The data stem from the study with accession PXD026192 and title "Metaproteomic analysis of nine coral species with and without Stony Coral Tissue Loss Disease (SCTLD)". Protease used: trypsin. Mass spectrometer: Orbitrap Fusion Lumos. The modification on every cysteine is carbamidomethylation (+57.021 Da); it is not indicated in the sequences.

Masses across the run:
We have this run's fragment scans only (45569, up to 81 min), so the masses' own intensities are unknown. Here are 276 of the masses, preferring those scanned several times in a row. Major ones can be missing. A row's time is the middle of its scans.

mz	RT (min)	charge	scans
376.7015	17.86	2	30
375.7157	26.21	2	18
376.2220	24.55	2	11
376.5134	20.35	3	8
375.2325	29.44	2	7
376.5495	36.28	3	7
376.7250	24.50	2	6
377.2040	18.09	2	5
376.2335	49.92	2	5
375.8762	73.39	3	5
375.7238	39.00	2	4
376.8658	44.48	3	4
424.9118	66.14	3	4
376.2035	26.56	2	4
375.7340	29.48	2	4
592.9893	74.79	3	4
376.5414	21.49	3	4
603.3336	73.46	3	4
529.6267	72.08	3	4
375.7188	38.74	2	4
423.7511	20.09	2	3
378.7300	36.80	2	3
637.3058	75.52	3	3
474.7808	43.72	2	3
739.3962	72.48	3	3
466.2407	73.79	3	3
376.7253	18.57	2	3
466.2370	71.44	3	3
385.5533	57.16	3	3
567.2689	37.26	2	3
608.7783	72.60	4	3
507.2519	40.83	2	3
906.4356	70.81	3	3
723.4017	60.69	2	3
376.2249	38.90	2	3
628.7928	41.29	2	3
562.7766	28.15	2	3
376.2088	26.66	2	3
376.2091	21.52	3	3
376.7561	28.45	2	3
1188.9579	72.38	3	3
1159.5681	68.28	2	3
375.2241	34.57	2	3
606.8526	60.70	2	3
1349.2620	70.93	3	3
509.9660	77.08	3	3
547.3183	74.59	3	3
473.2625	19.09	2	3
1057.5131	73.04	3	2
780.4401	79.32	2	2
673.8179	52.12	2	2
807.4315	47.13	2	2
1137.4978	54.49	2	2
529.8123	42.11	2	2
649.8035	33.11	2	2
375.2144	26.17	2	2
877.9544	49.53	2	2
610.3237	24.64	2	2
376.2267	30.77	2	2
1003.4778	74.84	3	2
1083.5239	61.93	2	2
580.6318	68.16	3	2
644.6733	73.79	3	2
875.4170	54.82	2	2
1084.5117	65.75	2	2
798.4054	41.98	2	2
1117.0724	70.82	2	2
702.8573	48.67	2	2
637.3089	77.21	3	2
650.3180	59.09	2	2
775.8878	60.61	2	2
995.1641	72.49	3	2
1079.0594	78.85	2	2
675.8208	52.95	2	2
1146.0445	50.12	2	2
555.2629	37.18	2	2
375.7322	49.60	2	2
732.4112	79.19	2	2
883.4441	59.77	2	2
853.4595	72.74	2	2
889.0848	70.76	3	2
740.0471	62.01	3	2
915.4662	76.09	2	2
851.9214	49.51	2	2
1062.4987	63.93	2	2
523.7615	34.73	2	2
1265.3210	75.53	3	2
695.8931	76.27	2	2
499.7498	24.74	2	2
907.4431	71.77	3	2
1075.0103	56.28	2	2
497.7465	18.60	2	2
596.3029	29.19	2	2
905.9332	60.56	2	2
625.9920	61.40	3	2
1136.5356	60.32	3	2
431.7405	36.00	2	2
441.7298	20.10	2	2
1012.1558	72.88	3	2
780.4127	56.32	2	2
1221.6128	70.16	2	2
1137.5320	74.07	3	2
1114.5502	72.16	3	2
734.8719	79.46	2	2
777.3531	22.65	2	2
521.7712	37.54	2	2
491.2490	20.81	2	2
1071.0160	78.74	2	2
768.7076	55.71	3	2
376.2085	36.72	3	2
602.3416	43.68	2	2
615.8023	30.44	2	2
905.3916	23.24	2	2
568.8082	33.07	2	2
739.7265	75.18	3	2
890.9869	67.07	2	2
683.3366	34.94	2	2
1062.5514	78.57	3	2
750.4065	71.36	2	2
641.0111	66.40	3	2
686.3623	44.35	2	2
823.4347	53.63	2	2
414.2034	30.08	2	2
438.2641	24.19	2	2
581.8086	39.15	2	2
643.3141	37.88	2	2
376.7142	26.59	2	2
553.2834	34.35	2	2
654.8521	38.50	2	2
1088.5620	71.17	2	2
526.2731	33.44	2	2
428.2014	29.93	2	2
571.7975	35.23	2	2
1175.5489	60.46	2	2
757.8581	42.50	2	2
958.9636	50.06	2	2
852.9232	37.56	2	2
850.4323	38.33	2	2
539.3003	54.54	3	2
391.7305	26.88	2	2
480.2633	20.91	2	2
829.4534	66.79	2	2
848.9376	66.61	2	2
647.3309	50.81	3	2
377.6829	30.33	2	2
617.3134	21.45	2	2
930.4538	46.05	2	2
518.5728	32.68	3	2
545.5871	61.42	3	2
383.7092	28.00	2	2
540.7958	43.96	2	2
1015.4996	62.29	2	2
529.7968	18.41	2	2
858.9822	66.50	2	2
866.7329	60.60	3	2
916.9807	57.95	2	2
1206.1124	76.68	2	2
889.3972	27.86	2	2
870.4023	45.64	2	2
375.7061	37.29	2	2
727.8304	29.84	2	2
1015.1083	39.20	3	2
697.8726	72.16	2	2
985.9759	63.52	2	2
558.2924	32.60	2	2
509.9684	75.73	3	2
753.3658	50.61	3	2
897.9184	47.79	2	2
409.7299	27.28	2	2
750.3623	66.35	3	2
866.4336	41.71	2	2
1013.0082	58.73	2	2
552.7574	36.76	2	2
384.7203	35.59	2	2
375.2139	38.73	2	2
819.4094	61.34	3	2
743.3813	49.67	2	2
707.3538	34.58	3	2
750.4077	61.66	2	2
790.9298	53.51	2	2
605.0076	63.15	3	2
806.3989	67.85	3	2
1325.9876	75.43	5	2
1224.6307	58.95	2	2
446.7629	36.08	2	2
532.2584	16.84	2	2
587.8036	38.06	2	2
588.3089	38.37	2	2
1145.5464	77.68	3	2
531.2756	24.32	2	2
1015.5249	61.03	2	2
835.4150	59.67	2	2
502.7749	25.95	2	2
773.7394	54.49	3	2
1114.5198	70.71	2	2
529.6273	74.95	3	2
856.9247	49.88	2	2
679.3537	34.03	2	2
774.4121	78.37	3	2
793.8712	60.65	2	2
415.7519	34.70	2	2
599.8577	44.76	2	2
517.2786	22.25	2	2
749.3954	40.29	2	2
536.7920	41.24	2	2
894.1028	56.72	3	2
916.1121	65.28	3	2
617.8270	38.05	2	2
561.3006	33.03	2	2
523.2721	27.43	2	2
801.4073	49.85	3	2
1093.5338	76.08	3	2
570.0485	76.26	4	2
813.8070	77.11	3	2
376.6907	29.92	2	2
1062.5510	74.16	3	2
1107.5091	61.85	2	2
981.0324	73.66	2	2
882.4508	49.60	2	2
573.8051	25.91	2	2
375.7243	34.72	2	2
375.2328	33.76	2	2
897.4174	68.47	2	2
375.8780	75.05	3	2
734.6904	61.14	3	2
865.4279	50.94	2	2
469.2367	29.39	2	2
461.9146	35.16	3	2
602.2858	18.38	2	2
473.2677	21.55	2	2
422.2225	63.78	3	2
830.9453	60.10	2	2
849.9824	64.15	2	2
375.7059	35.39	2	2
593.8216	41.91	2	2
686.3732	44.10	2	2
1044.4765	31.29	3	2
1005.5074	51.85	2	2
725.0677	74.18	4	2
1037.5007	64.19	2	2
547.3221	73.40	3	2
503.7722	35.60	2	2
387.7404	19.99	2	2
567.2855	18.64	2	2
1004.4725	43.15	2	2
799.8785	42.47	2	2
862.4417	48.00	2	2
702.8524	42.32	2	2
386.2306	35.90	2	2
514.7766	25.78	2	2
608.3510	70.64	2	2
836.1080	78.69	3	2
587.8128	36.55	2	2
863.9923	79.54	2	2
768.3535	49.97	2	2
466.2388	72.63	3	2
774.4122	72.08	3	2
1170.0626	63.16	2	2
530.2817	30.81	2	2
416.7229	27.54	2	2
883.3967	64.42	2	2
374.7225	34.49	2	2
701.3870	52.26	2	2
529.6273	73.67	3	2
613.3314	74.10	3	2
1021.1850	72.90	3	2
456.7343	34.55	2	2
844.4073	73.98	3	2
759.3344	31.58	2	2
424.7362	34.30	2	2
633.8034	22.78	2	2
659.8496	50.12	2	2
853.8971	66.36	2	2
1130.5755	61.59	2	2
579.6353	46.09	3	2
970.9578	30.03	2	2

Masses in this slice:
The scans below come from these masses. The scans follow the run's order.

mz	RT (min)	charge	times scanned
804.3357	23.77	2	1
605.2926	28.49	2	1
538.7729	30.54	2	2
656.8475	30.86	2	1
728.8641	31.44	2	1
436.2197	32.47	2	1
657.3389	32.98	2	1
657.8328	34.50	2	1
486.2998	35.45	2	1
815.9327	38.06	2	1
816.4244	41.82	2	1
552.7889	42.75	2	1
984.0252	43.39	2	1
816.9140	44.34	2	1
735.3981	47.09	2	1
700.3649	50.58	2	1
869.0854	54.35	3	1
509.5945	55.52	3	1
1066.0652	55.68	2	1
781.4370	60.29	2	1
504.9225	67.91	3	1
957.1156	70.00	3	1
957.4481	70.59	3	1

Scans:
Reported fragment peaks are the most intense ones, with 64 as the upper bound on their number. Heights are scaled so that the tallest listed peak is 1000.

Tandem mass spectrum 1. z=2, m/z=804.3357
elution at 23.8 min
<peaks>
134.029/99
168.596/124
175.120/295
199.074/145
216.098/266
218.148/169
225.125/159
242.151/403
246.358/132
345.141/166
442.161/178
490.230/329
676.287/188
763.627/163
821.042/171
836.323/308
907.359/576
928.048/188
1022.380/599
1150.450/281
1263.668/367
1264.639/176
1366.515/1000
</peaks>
What each peak is: y1 = 175.120 | int. QS = 216.098 | b2-NH3 = 225.125 | b2 = 242.151 | int. QSE = 345.141 | y4 = 490.230 | y6 = 676.287 | y7 = 836.323 | y8 = 907.359 | y9 = 1022.380 | y10 = 1150.450 | y12 = 1366.515
Candidate peptides:
1. LQSEQDACADAEDR, probability 0.99

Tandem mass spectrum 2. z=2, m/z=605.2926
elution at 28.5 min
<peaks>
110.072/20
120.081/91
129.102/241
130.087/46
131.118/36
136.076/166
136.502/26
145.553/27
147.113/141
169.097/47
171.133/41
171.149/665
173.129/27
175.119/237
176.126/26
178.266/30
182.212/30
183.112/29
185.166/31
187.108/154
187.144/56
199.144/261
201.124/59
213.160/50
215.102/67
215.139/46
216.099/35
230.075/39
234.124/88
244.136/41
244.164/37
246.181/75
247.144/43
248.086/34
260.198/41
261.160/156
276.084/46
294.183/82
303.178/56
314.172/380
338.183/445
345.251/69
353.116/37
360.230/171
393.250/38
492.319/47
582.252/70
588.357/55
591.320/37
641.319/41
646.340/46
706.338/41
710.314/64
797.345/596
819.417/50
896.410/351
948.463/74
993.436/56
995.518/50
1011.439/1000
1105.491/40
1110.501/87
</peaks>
What each peak is: -
Candidate peptides: none found

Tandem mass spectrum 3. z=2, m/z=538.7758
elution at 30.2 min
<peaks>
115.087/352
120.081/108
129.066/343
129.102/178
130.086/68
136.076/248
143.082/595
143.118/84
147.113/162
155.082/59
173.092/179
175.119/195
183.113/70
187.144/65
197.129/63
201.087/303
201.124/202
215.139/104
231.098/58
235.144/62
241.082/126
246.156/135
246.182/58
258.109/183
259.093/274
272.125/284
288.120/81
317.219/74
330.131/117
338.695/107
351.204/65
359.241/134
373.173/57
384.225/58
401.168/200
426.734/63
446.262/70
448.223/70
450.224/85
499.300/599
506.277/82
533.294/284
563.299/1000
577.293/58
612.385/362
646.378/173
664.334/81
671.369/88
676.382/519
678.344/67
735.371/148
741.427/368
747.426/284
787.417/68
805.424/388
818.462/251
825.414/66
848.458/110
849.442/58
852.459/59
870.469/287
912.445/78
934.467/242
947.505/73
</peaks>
What each peak is: a2 = 115.087 | b2 = 143.082 | y1 = 175.119 | y2 = 246.156 | b3 = 272.125 | int. AEE = 330.131 | y6^2 = 338.695 | y3 = 359.241 | a4 = 373.173 | b4 = 401.168 | y5-CH4SO = 499.300 | y4 = 506.277 | y5 = 563.299 | y6-CH4SO = 612.385 | y6 = 676.382 | y7-CH4SO = 741.427 | y7-H2O = 787.417 | y7 = 805.424 | y8-CH4SO = 870.469 | y8 = 934.467
Candidate peptides:
1. AAEEIGM[Oxidation]LAR, probability 0.99

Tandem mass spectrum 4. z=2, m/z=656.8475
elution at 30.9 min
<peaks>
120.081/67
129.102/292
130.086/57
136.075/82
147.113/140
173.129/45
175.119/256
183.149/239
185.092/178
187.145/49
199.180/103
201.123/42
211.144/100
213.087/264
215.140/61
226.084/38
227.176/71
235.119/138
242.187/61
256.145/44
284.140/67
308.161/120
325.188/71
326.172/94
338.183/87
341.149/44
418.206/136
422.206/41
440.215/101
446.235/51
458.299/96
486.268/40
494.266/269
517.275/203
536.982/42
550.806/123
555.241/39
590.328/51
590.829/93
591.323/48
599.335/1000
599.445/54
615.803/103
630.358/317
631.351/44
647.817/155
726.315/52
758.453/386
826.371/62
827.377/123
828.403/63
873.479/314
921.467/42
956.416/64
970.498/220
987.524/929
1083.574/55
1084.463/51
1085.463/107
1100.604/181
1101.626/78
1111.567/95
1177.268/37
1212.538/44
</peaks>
What each peak is: y1 = 175.119 | int. PL-CO = 183.149 | a2 = 185.092 | int. PL = 211.144 | b2 = 213.087 | int. KL = 242.187 | b3-H2O = 308.161 | int. PLN = 325.188 | b3 = 326.172 | y3 = 418.206 | b4-H2O = 422.206 | b4 = 440.215 | y8^2 = 494.266 | y4 = 517.275 | y9^2 = 550.806 | b5 = 555.241 | y10-H2O^2 = 590.328 | y10^2 = 599.335 | y5 = 630.358 | y6 = 758.453 | y7 = 873.479 | y8-NH3 = 970.498 | y8 = 987.524 | y9-NH3 = 1083.574 | y9 = 1100.604
Candidate peptides:
1. DPLNDKLVNER, probability 0.99

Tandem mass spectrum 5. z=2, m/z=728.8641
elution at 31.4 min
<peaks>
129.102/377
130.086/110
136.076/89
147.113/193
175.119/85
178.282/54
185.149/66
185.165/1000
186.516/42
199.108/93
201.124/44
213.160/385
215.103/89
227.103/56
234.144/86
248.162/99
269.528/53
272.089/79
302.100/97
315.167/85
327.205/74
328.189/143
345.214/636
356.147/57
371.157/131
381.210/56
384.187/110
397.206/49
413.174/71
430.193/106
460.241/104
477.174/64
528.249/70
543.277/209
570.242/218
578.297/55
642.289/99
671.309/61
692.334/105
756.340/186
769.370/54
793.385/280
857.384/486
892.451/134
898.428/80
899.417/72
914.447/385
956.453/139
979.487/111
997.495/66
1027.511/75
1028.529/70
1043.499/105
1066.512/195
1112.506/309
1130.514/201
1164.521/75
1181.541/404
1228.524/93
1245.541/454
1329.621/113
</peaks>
What each peak is: y1-H2O = 129.102 | y1-NH3 = 130.086 | y1 = 147.113 | y2 = 248.162 | int. GED = 302.100 | b3 = 315.167 | y3-H2O = 327.205 | y3-NH3 = 328.189 | y3 = 345.214 | int. PEE = 356.147 | b4 = 430.193 | y4 = 460.241 | b5 = 543.277 | int. PEEVD = 570.242 | b7 = 769.370 | b8 = 898.428 | y8 = 914.447 | b9-H2O = 979.487 | b9 = 997.495 | b10 = 1112.506
Candidate peptides:
1. KGEDLPEEVDPTK, probability 0.99

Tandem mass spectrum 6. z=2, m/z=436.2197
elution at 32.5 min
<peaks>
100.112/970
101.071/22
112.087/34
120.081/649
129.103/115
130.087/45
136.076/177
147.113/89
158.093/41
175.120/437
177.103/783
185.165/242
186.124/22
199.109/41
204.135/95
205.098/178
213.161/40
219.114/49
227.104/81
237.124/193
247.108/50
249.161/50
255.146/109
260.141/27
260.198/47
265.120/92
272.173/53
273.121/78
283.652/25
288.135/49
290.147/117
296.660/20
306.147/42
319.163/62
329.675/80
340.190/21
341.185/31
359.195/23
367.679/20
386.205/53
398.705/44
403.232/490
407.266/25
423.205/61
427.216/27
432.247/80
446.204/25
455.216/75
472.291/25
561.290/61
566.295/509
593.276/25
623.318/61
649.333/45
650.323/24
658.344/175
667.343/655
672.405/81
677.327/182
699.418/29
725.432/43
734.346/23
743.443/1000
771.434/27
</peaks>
What each peak is: imm R-NH3 = 112.087 | imm F = 120.081 | imm Y = 136.076 | y1-NH3 = 158.093 | y1 = 175.120 | a2 = 177.103 | b2 = 205.098 | int. TY-CO = 237.124 | int. TY-H2O = 247.108 | int. TY = 265.120 | y2-NH3 = 273.121 | y4^2 = 283.652 | b3-H2O = 288.135 | y2 = 290.147 | b3 = 306.147 | y3-NH3 = 386.205 | y6-H2O^2 = 398.705 | y3 = 403.232 | precursor-H2O^2 = 427.216 | y4 = 566.295 | y5-H2O = 649.333 | y5-NH3 = 650.323 | y5 = 667.343
Candidate peptides:
1. GFTYIDR, probability 0.85

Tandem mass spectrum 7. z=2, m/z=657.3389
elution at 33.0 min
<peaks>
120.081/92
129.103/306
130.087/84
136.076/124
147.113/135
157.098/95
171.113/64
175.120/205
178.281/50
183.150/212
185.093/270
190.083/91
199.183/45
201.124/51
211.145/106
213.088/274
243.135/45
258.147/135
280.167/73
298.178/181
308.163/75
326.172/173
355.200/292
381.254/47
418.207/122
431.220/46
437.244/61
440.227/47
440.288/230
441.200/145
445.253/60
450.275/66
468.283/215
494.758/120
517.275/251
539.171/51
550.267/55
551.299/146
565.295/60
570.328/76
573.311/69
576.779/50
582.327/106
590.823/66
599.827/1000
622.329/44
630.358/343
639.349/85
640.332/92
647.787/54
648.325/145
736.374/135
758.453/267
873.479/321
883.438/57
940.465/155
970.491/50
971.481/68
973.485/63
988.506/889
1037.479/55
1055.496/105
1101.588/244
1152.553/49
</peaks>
Against scan 4, the neutral mass is about 0.98 Da heavier. The peaks in common include that scan's b2, b3, y1, y3, y4, y5, y6 and y7. Moved by the same mass, divided by the ion's charge: scan 4's b4 to 441.200, y8 to 988.506, y8^2 to 494.758, y9 to 1101.588, y9^2 to 551.299.
What each peak is: y1 = 175.120 | int. PL-CO = 183.150 | a2 = 185.093 | int. PL = 211.145 | b2 = 213.088 | a3 = 298.178 | b3-H2O = 308.163 | b3 = 326.172 | y3 = 418.207 | y7^2 = 437.244 | b8-NH3^2 = 440.227 | b4 = 441.200 | y8^2 = 494.758 | y4 = 517.275 | y9^2 = 551.299 | y10-H2O^2 = 590.823 | y10^2 = 599.827 | y5 = 630.358 | y6 = 758.453 | y7 = 873.479 | y8-H2O = 970.491 | y8-NH3 = 971.481 | y8 = 988.506 | y9 = 1101.588
Candidate peptides:
1. DPLN[Deamidated]DKLVNER, probability 0.99

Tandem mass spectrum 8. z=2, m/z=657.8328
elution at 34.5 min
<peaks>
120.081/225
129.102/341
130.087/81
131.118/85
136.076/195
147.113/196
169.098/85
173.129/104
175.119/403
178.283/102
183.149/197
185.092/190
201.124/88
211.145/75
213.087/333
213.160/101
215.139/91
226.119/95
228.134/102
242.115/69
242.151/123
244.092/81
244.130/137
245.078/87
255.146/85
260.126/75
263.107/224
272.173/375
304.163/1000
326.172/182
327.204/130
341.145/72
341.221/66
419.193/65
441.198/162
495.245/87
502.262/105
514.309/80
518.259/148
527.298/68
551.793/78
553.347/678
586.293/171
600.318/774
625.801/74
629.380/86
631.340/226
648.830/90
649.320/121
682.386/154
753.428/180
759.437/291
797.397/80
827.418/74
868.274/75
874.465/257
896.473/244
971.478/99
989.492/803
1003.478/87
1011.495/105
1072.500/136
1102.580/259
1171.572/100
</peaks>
Against scan 7, this peptide measures about 0.99 Da heavier. Shared peaks include that scan's b2, b3, b4 and y1. Shifted by that mass: scan 7's y3 to 419.193, y4 to 518.259, y5 to 631.340, y6 to 759.437, y7 to 874.465.
What each peak is: y1 = 175.119 | int. PL-CO = 183.149 | a2 = 185.092 | int. PL = 211.145 | b2 = 213.087 | int. LV = 213.160 | int. DK = 244.130 | int. N[Deamidated]E = 245.078 | y2 = 304.163 | b3 = 326.172 | y3 = 419.193 | b4 = 441.198 | y8^2 = 495.245 | y4 = 518.259 | y9^2 = 551.793 | y10^2 = 600.318 | y5 = 631.340 | precursor-H2O^2 = 648.830 | precursor-NH3^2 = 649.320 | y6 = 759.437 | b7 = 797.397 | y7 = 874.465 | b8 = 896.473 | y8-H2O = 971.478 | y8 = 989.492 | b9 = 1011.495 | y9 = 1102.580
Candidate peptides:
1. DPLN[Deamidated]DKLVN[Deamidated]ER, probability 0.99

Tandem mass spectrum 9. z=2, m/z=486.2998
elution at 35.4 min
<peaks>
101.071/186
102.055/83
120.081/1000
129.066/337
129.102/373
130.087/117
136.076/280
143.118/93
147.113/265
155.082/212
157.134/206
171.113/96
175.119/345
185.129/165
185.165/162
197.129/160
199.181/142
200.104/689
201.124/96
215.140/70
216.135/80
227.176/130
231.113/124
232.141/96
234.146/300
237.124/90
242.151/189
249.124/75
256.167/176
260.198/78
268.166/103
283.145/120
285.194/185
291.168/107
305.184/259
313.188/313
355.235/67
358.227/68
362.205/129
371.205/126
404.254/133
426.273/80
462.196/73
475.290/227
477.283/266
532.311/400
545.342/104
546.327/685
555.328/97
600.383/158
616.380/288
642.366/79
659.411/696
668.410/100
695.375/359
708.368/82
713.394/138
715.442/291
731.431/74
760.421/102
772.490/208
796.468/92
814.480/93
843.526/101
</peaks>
What each peak is: a2 = 101.071 | b2 = 129.066 | y1-H2O = 129.102 | y1-NH3 = 130.087 | y1 = 147.113 | b3 = 200.104 | y2-H2O = 216.135 | y2 = 234.146 | int. AAV = 242.151 | int. AAL = 256.167 | a4 = 285.194 | y3 = 305.184 | b4 = 313.188 | int. IAAV = 355.235 | y4 = 404.254 | b5 = 426.273 | y5 = 475.290 | y6 = 546.327 | y7 = 659.411 | y8 = 772.490 | y9 = 843.526
Candidate peptides:
1. GAALIAAVASK, probability 0.99

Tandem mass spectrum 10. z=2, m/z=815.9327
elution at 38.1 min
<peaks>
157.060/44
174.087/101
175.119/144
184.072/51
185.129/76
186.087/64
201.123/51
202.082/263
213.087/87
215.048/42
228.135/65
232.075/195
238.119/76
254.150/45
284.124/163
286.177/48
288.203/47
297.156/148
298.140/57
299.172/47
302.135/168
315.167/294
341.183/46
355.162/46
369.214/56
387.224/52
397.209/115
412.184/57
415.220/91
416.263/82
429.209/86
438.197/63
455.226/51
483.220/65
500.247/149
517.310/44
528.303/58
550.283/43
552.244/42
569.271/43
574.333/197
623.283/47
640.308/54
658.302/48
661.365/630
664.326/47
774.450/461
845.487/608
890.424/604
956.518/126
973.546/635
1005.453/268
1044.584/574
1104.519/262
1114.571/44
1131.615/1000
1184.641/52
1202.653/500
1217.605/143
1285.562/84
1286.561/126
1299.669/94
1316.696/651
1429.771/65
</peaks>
What each peak is: a2 = 174.087 | y1 = 175.119 | b2-H2O = 184.072 | int. AI = 185.129 | int. NA = 186.087 | int. SL = 201.123 | b2 = 202.082 | int. LN = 228.135 | y2 = 288.203 | b3-H2O = 297.156 | b3-NH3 = 298.140 | int. LNA = 299.172 | b3 = 315.167 | b4-NH3 = 412.184 | y4 = 416.263 | b4 = 429.209 | b5-NH3 = 483.220 | b5 = 500.247 | y5 = 517.310 | b6-H2O = 569.271 | y6 = 574.333 | b7-H2O = 640.308 | y7 = 661.365 | y8 = 774.450 | y9 = 845.487 | y10-NH3 = 956.518 | y10 = 973.546 | y11 = 1044.584 | y12 = 1131.615 | y13-H2O = 1184.641 | y13 = 1202.653 | y14-NH3 = 1299.669 | y14 = 1316.696 | y15 = 1429.771
Candidate peptides:
1. NSLNASAQAISGTGALR, probability 0.99

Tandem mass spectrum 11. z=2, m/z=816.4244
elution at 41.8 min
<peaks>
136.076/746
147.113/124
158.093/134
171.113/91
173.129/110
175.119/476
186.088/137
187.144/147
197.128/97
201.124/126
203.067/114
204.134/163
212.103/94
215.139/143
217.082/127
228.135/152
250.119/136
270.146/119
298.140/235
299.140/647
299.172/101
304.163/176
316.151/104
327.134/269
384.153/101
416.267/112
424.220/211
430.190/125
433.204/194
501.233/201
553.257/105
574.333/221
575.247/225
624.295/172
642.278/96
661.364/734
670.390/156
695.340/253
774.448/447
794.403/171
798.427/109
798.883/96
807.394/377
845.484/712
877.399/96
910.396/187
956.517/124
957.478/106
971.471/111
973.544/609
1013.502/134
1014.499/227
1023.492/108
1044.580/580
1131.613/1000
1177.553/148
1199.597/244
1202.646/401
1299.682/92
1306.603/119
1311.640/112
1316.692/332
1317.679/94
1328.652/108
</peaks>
Against scan 10, this peptide measures about 0.98 Da heavier. Recurring here: scan 10's y7, y8, y9, y10, y11, y12, y13 and y14. Shifted by that mass: that scan's b2 to 203.067, b3 to 316.151, b4 to 430.190, b5 to 501.233.
What each peak is: y1-NH3 = 158.093 | int. SL-CO = 173.129 | y1 = 175.119 | int. NA = 186.088 | int. SL = 201.124 | b2 = 203.067 | int. LN = 228.135 | b3-H2O = 298.140 | int. LNA = 299.172 | b3 = 316.151 | y4 = 416.267 | b4 = 430.190 | b5 = 501.233 | y6 = 574.333 | b7-NH3 = 642.278 | y7 = 661.364 | y8 = 774.448 | y9 = 845.484 | y10-NH3 = 956.517 | y10 = 973.544 | y11 = 1044.580 | y12 = 1131.613 | y13 = 1202.646 | y14 = 1316.692
Candidate peptides:
1. N[Deamidated]SLNASAQAISGTGALR, probability 0.98

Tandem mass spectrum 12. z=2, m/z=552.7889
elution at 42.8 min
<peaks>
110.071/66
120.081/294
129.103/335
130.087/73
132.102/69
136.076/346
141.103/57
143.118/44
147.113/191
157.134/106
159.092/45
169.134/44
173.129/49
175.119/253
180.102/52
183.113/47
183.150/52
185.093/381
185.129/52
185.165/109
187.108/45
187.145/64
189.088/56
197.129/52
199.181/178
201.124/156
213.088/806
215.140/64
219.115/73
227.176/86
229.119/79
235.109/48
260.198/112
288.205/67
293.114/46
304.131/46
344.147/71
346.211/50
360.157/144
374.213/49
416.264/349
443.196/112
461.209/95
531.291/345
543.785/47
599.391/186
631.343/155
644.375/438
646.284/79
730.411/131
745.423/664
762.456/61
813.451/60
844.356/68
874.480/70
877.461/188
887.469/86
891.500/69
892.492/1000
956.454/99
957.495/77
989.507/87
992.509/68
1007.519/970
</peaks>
What each peak is: imm F = 120.081 | y1 = 175.119 | a2 = 185.093 | int. TI-CO = 187.145 | int. TI-H2O = 197.129 | int. ID-CO = 201.124 | b2 = 213.088 | int. TI = 215.140 | int. ID = 229.119 | y2 = 288.205 | b3 = 360.157 | y3 = 416.264 | b4-H2O = 443.196 | b4 = 461.209 | y4 = 531.291 | precursor-H2O^2 = 543.785 | y5 = 644.375 | y6 = 745.423 | y7-H2O = 874.480 | y7 = 892.492 | y8-H2O = 989.507 | y8 = 1007.519
Candidate peptides:
1. PN[Deamidated]FTIDQIR, probability 0.99

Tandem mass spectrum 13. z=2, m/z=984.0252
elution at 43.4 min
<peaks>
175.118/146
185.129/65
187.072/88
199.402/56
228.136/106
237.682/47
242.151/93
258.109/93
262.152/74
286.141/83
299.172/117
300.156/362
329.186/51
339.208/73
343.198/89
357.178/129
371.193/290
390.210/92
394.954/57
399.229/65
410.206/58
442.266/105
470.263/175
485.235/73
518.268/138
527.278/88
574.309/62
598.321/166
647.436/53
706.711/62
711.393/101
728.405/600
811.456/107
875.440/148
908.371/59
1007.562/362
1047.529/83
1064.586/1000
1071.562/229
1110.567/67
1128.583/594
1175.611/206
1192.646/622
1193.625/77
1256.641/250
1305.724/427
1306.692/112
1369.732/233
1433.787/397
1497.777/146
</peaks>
What each peak is: y1 = 175.118 | y2 = 262.152 | a3 = 343.198 | b3 = 371.193 | a4 = 442.266 | b4 = 470.263 | b5 = 598.321 | y9 = 1064.586 | y12-CH4SO = 1305.724 | y12 = 1369.732 | y13-CH4SO = 1433.787 | y13 = 1497.777
Candidate peptides:
1. EIQVQHPAAKSM[Oxidation]IE[Methyl]ISR, probability 0.30
2. EIQVQHPAAK[Methyl]SM[Oxidation]IEISR, probability 0.10
The doubt is over which residue is modified.

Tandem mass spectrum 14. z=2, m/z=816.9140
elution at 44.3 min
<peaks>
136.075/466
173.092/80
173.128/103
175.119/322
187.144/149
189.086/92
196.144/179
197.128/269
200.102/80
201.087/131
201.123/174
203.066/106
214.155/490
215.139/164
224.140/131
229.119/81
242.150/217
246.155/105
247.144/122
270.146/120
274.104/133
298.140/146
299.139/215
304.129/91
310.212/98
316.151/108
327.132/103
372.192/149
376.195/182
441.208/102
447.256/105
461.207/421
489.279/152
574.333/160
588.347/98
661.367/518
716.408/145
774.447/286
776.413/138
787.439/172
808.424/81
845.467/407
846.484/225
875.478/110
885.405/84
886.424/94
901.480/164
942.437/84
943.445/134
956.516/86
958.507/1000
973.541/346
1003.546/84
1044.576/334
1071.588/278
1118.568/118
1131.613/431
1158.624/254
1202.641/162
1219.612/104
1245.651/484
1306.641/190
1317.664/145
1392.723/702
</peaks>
Compared with scan 11, the neutral mass is about 0.98 Da heavier. The peaks in common include that scan's y1, y6, y7, y8, y10, y11, y12 and y13. Moved by the same mass: scan 11's y14 to 1317.664.
What each peak is: y1 = 175.119 | b2 = 203.066 | int. GAL = 242.150 | int. N[Deamidated]AS = 274.104 | b3-H2O = 298.140 | b3 = 316.151 | y6 = 574.333 | y7 = 661.367 | y8 = 774.447 | y10-NH3 = 956.516 | y10 = 973.541 | y11 = 1044.576 | y12 = 1131.613 | y13 = 1202.641 | y14 = 1317.664
Candidate peptides:
1. N[Deamidated]SLN[Deamidated]ASAQAISGTGALR, probability 0.98

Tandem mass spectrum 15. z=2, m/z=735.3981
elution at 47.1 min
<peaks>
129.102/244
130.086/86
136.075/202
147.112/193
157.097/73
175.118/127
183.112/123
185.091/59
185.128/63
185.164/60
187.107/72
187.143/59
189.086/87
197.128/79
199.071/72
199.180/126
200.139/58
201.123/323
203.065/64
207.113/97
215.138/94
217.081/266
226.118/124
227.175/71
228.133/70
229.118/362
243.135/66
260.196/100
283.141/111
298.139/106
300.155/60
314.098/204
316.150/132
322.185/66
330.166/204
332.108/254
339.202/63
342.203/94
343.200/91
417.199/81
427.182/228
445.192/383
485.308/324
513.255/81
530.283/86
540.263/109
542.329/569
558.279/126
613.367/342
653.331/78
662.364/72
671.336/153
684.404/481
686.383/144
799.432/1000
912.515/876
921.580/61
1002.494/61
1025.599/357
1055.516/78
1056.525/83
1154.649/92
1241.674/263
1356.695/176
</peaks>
What each peak is: y1-H2O = 129.102 | y1-NH3 = 130.086 | y1 = 147.112 | int. SE-CO = 189.086 | int. SE-H2O = 199.071 | int. LL-CO = 199.180 | a2 = 201.123 | int. DS = 203.065 | int. EL-CO = 215.138 | int. SE = 217.081 | int. PQ = 226.118 | int. LL = 227.175 | b2 = 229.118 | int. EL = 243.135 | y2 = 260.196 | int. GPQ = 283.141 | b3-H2O = 298.139 | int. LDA = 300.155 | int. DSE-H2O = 314.098 | b3 = 316.150 | int. SEL = 330.166 | int. DSE = 332.108 | int. PQL = 339.202 | int. LLD = 342.203 | a4 = 417.199 | b4-H2O = 427.182 | b4 = 445.192 | y4 = 485.308 | a5 = 530.283 | b5-H2O = 540.263 | y5 = 542.329 | b5 = 558.279 | y6 = 613.367 | y7 = 684.404 | y8 = 799.432 | y9 = 912.515 | y10 = 1025.599 | y11 = 1154.649 | y12 = 1241.674 | y13 = 1356.695
Candidate peptides:
1. IDSELLDAAGPQLK, probability 0.99

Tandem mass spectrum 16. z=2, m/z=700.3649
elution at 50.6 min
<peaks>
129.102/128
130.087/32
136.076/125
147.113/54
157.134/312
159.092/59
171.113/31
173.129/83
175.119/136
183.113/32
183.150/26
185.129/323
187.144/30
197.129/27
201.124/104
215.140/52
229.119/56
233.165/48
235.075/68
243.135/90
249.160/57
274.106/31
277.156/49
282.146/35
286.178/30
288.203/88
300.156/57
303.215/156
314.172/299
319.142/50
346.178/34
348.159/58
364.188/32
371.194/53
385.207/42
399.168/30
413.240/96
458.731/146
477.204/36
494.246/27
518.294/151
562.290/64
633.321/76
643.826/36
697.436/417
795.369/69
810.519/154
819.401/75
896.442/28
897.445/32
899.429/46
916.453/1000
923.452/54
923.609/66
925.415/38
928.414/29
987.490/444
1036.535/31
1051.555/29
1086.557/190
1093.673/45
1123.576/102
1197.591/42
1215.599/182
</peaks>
What each peak is: a2 = 157.134 | imm W = 159.092 | int. VA = 171.113 | y1 = 175.119 | b2 = 185.129 | int. EV-CO = 201.124 | int. IE-CO = 215.140 | int. EV = 229.119 | int. IE = 243.135 | int. EVA-H2O = 282.146 | a3 = 286.178 | y2 = 288.203 | int. EVA = 300.156 | b3 = 314.172 | int. PWD = 399.168 | b4 = 413.240 | y7^2 = 458.731 | y8^2 = 494.246 | y4 = 518.294 | y5 = 633.321 | y6 = 819.401 | y7-NH3 = 899.429 | y7 = 916.453 | y8 = 987.490 | y9 = 1086.557 | y10-H2O = 1197.591 | y10 = 1215.599
Candidate peptides:
1. AIEVAPWDTELR, probability 0.99

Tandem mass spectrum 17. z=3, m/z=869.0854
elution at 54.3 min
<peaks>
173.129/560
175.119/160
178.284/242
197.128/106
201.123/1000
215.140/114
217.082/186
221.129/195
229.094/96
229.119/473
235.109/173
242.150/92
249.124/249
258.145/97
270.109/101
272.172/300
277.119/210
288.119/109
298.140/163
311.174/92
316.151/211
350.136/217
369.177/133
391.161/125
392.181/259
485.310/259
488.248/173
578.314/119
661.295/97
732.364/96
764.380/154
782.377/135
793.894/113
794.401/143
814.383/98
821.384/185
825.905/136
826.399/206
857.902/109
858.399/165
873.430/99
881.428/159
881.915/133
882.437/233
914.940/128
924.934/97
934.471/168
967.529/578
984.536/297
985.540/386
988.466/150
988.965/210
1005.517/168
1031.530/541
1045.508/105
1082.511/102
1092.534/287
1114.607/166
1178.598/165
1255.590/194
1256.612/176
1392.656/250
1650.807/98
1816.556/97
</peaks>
What each peak is: a2 = 201.123 | b2 = 229.119 | int. GIA = 242.150 | y2-NH3 = 258.145 | int. AN[Deamidated]T-H2O = 270.109 | int. AN[Deamidated]T = 288.119 | int. N[Deamidated]TV-H2O = 298.140 | int. N[Deamidated]TV = 316.151 | int. YAN[Deamidated] = 350.136 | b3 = 392.181 | y4 = 578.314 | b6-H2O = 661.295 | y6 = 764.380 | y15^2 = 814.383 | y16-CH4SO^2 = 825.905 | y16^2 = 857.902 | y16^2+i = 858.399 | b8-H2O = 873.430 | y8 = 934.471 | y9-CH4SO = 967.529 | y9 = 1031.530 | b11 = 1092.534
Candidate peptides:
1. DLYAN[Deamidated]TVLSGGSTMYPGIADRM[Oxidation]QK, probability 0.65
2. DLYANTVLSGGSTMYPGIADRM[Oxidation]QK with an M+1 precursor, probability 0.25
A deamidated peptide is hard to tell from a heavier isotope of the unmodified one.

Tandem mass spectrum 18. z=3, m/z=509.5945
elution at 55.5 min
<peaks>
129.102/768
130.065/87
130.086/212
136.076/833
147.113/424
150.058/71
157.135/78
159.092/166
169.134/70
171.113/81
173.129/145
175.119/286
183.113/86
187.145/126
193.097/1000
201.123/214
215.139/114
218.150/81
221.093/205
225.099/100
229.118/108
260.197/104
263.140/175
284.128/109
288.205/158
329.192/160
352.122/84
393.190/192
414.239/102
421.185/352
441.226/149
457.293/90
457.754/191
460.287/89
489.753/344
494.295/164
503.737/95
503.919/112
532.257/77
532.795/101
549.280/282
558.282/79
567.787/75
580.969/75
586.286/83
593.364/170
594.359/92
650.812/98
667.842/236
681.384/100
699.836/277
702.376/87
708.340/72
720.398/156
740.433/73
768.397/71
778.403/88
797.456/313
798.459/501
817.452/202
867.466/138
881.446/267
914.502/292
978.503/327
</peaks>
What each peak is: y1-H2O = 129.102 | y1-NH3 = 130.086 | imm Y = 136.076 | y1 = 147.113 | y2 = 260.197 | int. PADH = 421.185 | y7^2 = 441.226 | y8-CH4SO^2 = 457.754 | y8^2 = 489.753 | precursor-NH3^3 = 503.919 | b5-NH3 = 532.257 | b5 = 549.280 | y9^2 = 558.282 | y12-CH4SO^2 = 667.842 | y12^2 = 699.836 | y6-CH4SO = 720.398 | y7-CH4SO = 817.452 | y7 = 881.446 | y8-CH4SO = 914.502 | y8 = 978.503
Candidate peptides:
1. KPADHPPYAE[Methyl]M[Oxidation]IK, probability 0.80

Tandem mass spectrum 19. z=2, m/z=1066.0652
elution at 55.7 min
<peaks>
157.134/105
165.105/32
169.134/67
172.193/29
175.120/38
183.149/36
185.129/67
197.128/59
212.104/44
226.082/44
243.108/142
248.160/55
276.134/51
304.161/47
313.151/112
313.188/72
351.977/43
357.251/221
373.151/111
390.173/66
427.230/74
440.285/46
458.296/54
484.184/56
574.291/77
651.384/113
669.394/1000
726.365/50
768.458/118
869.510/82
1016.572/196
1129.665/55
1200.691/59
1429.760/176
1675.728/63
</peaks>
What each peak is: a2 = 157.134 | int. VP-CO = 169.134 | b2 = 185.129 | int. VP = 197.128 | int. PN = 212.104 | int. QN = 243.108 | int. PNT = 313.151 | b3 = 313.188 | y3 = 357.251 | b4 = 427.230 | y4-H2O = 440.285 | y4 = 458.296 | b5 = 574.291 | y6-H2O = 651.384 | y6 = 669.394 | y7 = 768.458 | y8 = 869.510 | y9 = 1016.572 | y10 = 1129.665 | y11 = 1200.691
Candidate peptides:
1. ALQNFEGGNAIFTVPNTPIK, probability 0.99

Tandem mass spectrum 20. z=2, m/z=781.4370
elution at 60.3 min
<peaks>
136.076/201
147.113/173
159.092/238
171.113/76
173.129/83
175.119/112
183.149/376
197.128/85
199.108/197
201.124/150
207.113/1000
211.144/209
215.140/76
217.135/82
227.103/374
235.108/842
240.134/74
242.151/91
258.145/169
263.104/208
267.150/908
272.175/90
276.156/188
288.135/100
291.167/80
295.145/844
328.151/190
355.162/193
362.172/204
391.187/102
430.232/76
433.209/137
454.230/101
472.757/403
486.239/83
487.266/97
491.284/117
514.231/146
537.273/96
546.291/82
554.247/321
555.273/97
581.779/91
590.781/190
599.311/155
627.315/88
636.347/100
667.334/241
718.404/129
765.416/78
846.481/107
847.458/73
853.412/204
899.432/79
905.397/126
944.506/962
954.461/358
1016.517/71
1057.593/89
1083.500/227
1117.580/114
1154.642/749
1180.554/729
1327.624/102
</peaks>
What each peak is: y1 = 147.113 | int. LSG-H2O = 240.134 | int. LSG = 258.145 | a2 = 267.150 | y3 = 291.167 | b2 = 295.145 | int. LPDQ = 454.230 | y9^2 = 472.757 | b4-H2O = 487.266 | y8 = 847.458 | y9 = 944.506 | y11 = 1154.642
Candidate peptides:
1. FFIPLPDQVTLSGK, probability 0.99

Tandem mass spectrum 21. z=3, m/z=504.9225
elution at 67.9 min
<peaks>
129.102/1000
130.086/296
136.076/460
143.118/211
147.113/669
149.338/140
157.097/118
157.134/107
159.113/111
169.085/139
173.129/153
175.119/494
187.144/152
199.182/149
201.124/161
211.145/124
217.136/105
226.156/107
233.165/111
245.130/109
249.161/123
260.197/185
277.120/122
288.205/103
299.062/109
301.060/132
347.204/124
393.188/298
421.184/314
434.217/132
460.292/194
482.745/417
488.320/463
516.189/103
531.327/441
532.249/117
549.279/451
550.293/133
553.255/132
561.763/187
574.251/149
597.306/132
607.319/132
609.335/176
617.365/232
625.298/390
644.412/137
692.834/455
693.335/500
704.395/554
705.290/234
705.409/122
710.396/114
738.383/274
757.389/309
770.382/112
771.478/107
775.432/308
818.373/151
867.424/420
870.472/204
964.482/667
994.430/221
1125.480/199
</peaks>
What each peak is: y1-H2O = 129.102 | y1-NH3 = 130.086 | imm Y = 136.076 | y1 = 147.113 | b2 = 226.156 | y2 = 260.197 | int. PADH = 421.184 | y7^2 = 434.217 | y8^2 = 482.745 | b5-NH3 = 532.249 | b5 = 549.279 | y5 = 607.319 | y12^2 = 692.834 | y12^2+i = 693.335 | int. PPYAEM[Oxidation] = 705.290 | y6 = 770.382 | y7 = 867.424 | y8 = 964.482
Candidate peptides:
1. KPADHPPYAEM[Oxidation]IK, probability 0.99

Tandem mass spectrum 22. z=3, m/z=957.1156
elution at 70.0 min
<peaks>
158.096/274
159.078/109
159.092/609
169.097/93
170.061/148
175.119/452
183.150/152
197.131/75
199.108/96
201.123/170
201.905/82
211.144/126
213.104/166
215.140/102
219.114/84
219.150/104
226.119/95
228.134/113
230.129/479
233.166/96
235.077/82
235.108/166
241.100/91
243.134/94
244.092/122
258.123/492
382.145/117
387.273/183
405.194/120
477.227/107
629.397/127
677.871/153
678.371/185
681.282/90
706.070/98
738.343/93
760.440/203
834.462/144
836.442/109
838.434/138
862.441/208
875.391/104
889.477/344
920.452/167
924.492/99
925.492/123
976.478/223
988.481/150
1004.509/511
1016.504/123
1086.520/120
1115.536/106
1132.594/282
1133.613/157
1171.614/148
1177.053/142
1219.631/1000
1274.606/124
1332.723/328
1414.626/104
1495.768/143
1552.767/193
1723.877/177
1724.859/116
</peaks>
What each peak is: imm W = 159.092 | y1 = 175.119 | int. IS = 201.123 | int. LE-CO = 215.140 | int. AF = 219.114 | a2 = 230.129 | int. SM[Oxidation] = 235.077 | int. FS = 235.108 | int. LE = 243.134 | b2 = 258.123 | int. FSM[Oxidation] = 382.145 | y3 = 387.273 | b3 = 405.194 | y5 = 629.397 | y6 = 760.440 | y15^2 = 862.441 | y7 = 889.477 | y17^2 = 976.478 | y8 = 1004.509 | y19^2 = 1115.536 | y9 = 1132.594 | y10 = 1219.631 | y11 = 1332.723 | y12 = 1495.768 | y15 = 1723.877
Candidate peptides:
1. WAFSM[Oxidation]YDLDGNGYISKDEMLEIVR with an M+1 precursor, probability 0.99

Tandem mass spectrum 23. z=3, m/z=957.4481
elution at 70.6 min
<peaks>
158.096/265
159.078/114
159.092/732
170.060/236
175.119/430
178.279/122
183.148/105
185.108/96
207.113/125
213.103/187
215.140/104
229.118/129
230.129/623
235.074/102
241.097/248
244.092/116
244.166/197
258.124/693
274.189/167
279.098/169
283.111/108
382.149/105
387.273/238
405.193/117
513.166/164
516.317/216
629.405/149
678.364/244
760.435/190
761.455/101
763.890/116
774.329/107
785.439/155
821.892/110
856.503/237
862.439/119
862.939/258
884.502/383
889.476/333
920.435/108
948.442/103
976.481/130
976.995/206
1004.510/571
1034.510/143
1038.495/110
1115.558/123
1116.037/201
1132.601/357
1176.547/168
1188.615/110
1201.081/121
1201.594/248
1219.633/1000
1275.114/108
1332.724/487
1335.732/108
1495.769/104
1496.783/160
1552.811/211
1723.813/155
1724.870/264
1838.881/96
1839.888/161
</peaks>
What each peak is: imm W = 159.092 | y1 = 175.119 | int. DL = 229.118 | a2 = 230.129 | int. SM[Oxidation] = 235.074 | b2 = 258.124 | y2 = 274.189 | int. YD = 279.098 | y3 = 387.273 | b3 = 405.193 | int. SM[Oxidation]YD = 513.166 | y4 = 516.317 | y5 = 629.405 | y6 = 760.435 | y15^2 = 862.939 | y7 = 889.476 | y16^2 = 920.435 | y17^2 = 976.995 | y8 = 1004.510 | y18^2 = 1034.510 | y9-NH3 = 1115.558 | y19^2 = 1116.037 | y9 = 1132.601 | y10 = 1219.633 | y11 = 1332.724 | y12 = 1495.769 | y12+i = 1496.783 | y13 = 1552.811 | y15 = 1724.870 | y16 = 1839.888
Candidate peptides:
1. WAFSM[Oxidation]YDLDGN[Deamidated]GYISKDEMLEIVR with an M+1 precursor, probability 0.90

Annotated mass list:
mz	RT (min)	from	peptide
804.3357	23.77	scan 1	LQSEQDACADAEDR
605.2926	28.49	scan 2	not assigned
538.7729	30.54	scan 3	AAEEIGM[Oxidation]LAR
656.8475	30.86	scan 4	DPLNDKLVNER
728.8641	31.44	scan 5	KGEDLPEEVDPTK
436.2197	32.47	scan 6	GFTYIDR
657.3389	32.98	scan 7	DPLN[Deamidated]DKLVNER
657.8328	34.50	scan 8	DPLN[Deamidated]DKLVN[Deamidated]ER
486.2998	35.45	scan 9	GAALIAAVASK
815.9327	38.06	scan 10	NSLNASAQAISGTGALR
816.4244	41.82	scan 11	N[Deamidated]SLNASAQAISGTGALR
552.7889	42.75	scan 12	PN[Deamidated]FTIDQIR
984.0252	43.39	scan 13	EIQVQHPAAKSM[Oxidation]IE[Methyl]ISR (only a guess)
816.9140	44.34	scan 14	N[Deamidated]SLN[Deamidated]ASAQAISGTGALR
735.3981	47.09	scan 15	IDSELLDAAGPQLK
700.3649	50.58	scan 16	AIEVAPWDTELR
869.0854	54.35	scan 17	DLYAN[Deamidated]TVLSGGSTMYPGIADRM[Oxidation]QK (uncertain)
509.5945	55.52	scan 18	KPADHPPYAE[Methyl]M[Oxidation]IK (uncertain)
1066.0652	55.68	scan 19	ALQNFEGGNAIFTVPNTPIK
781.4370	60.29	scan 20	FFIPLPDQVTLSGK
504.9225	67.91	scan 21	KPADHPPYAEM[Oxidation]IK
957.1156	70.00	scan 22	WAFSM[Oxidation]YDLDGNGYISKDEMLEIVR with an M+1 precursor
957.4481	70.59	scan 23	WAFSM[Oxidation]YDLDGN[Deamidated]GYISKDEMLEIVR with an M+1 precursor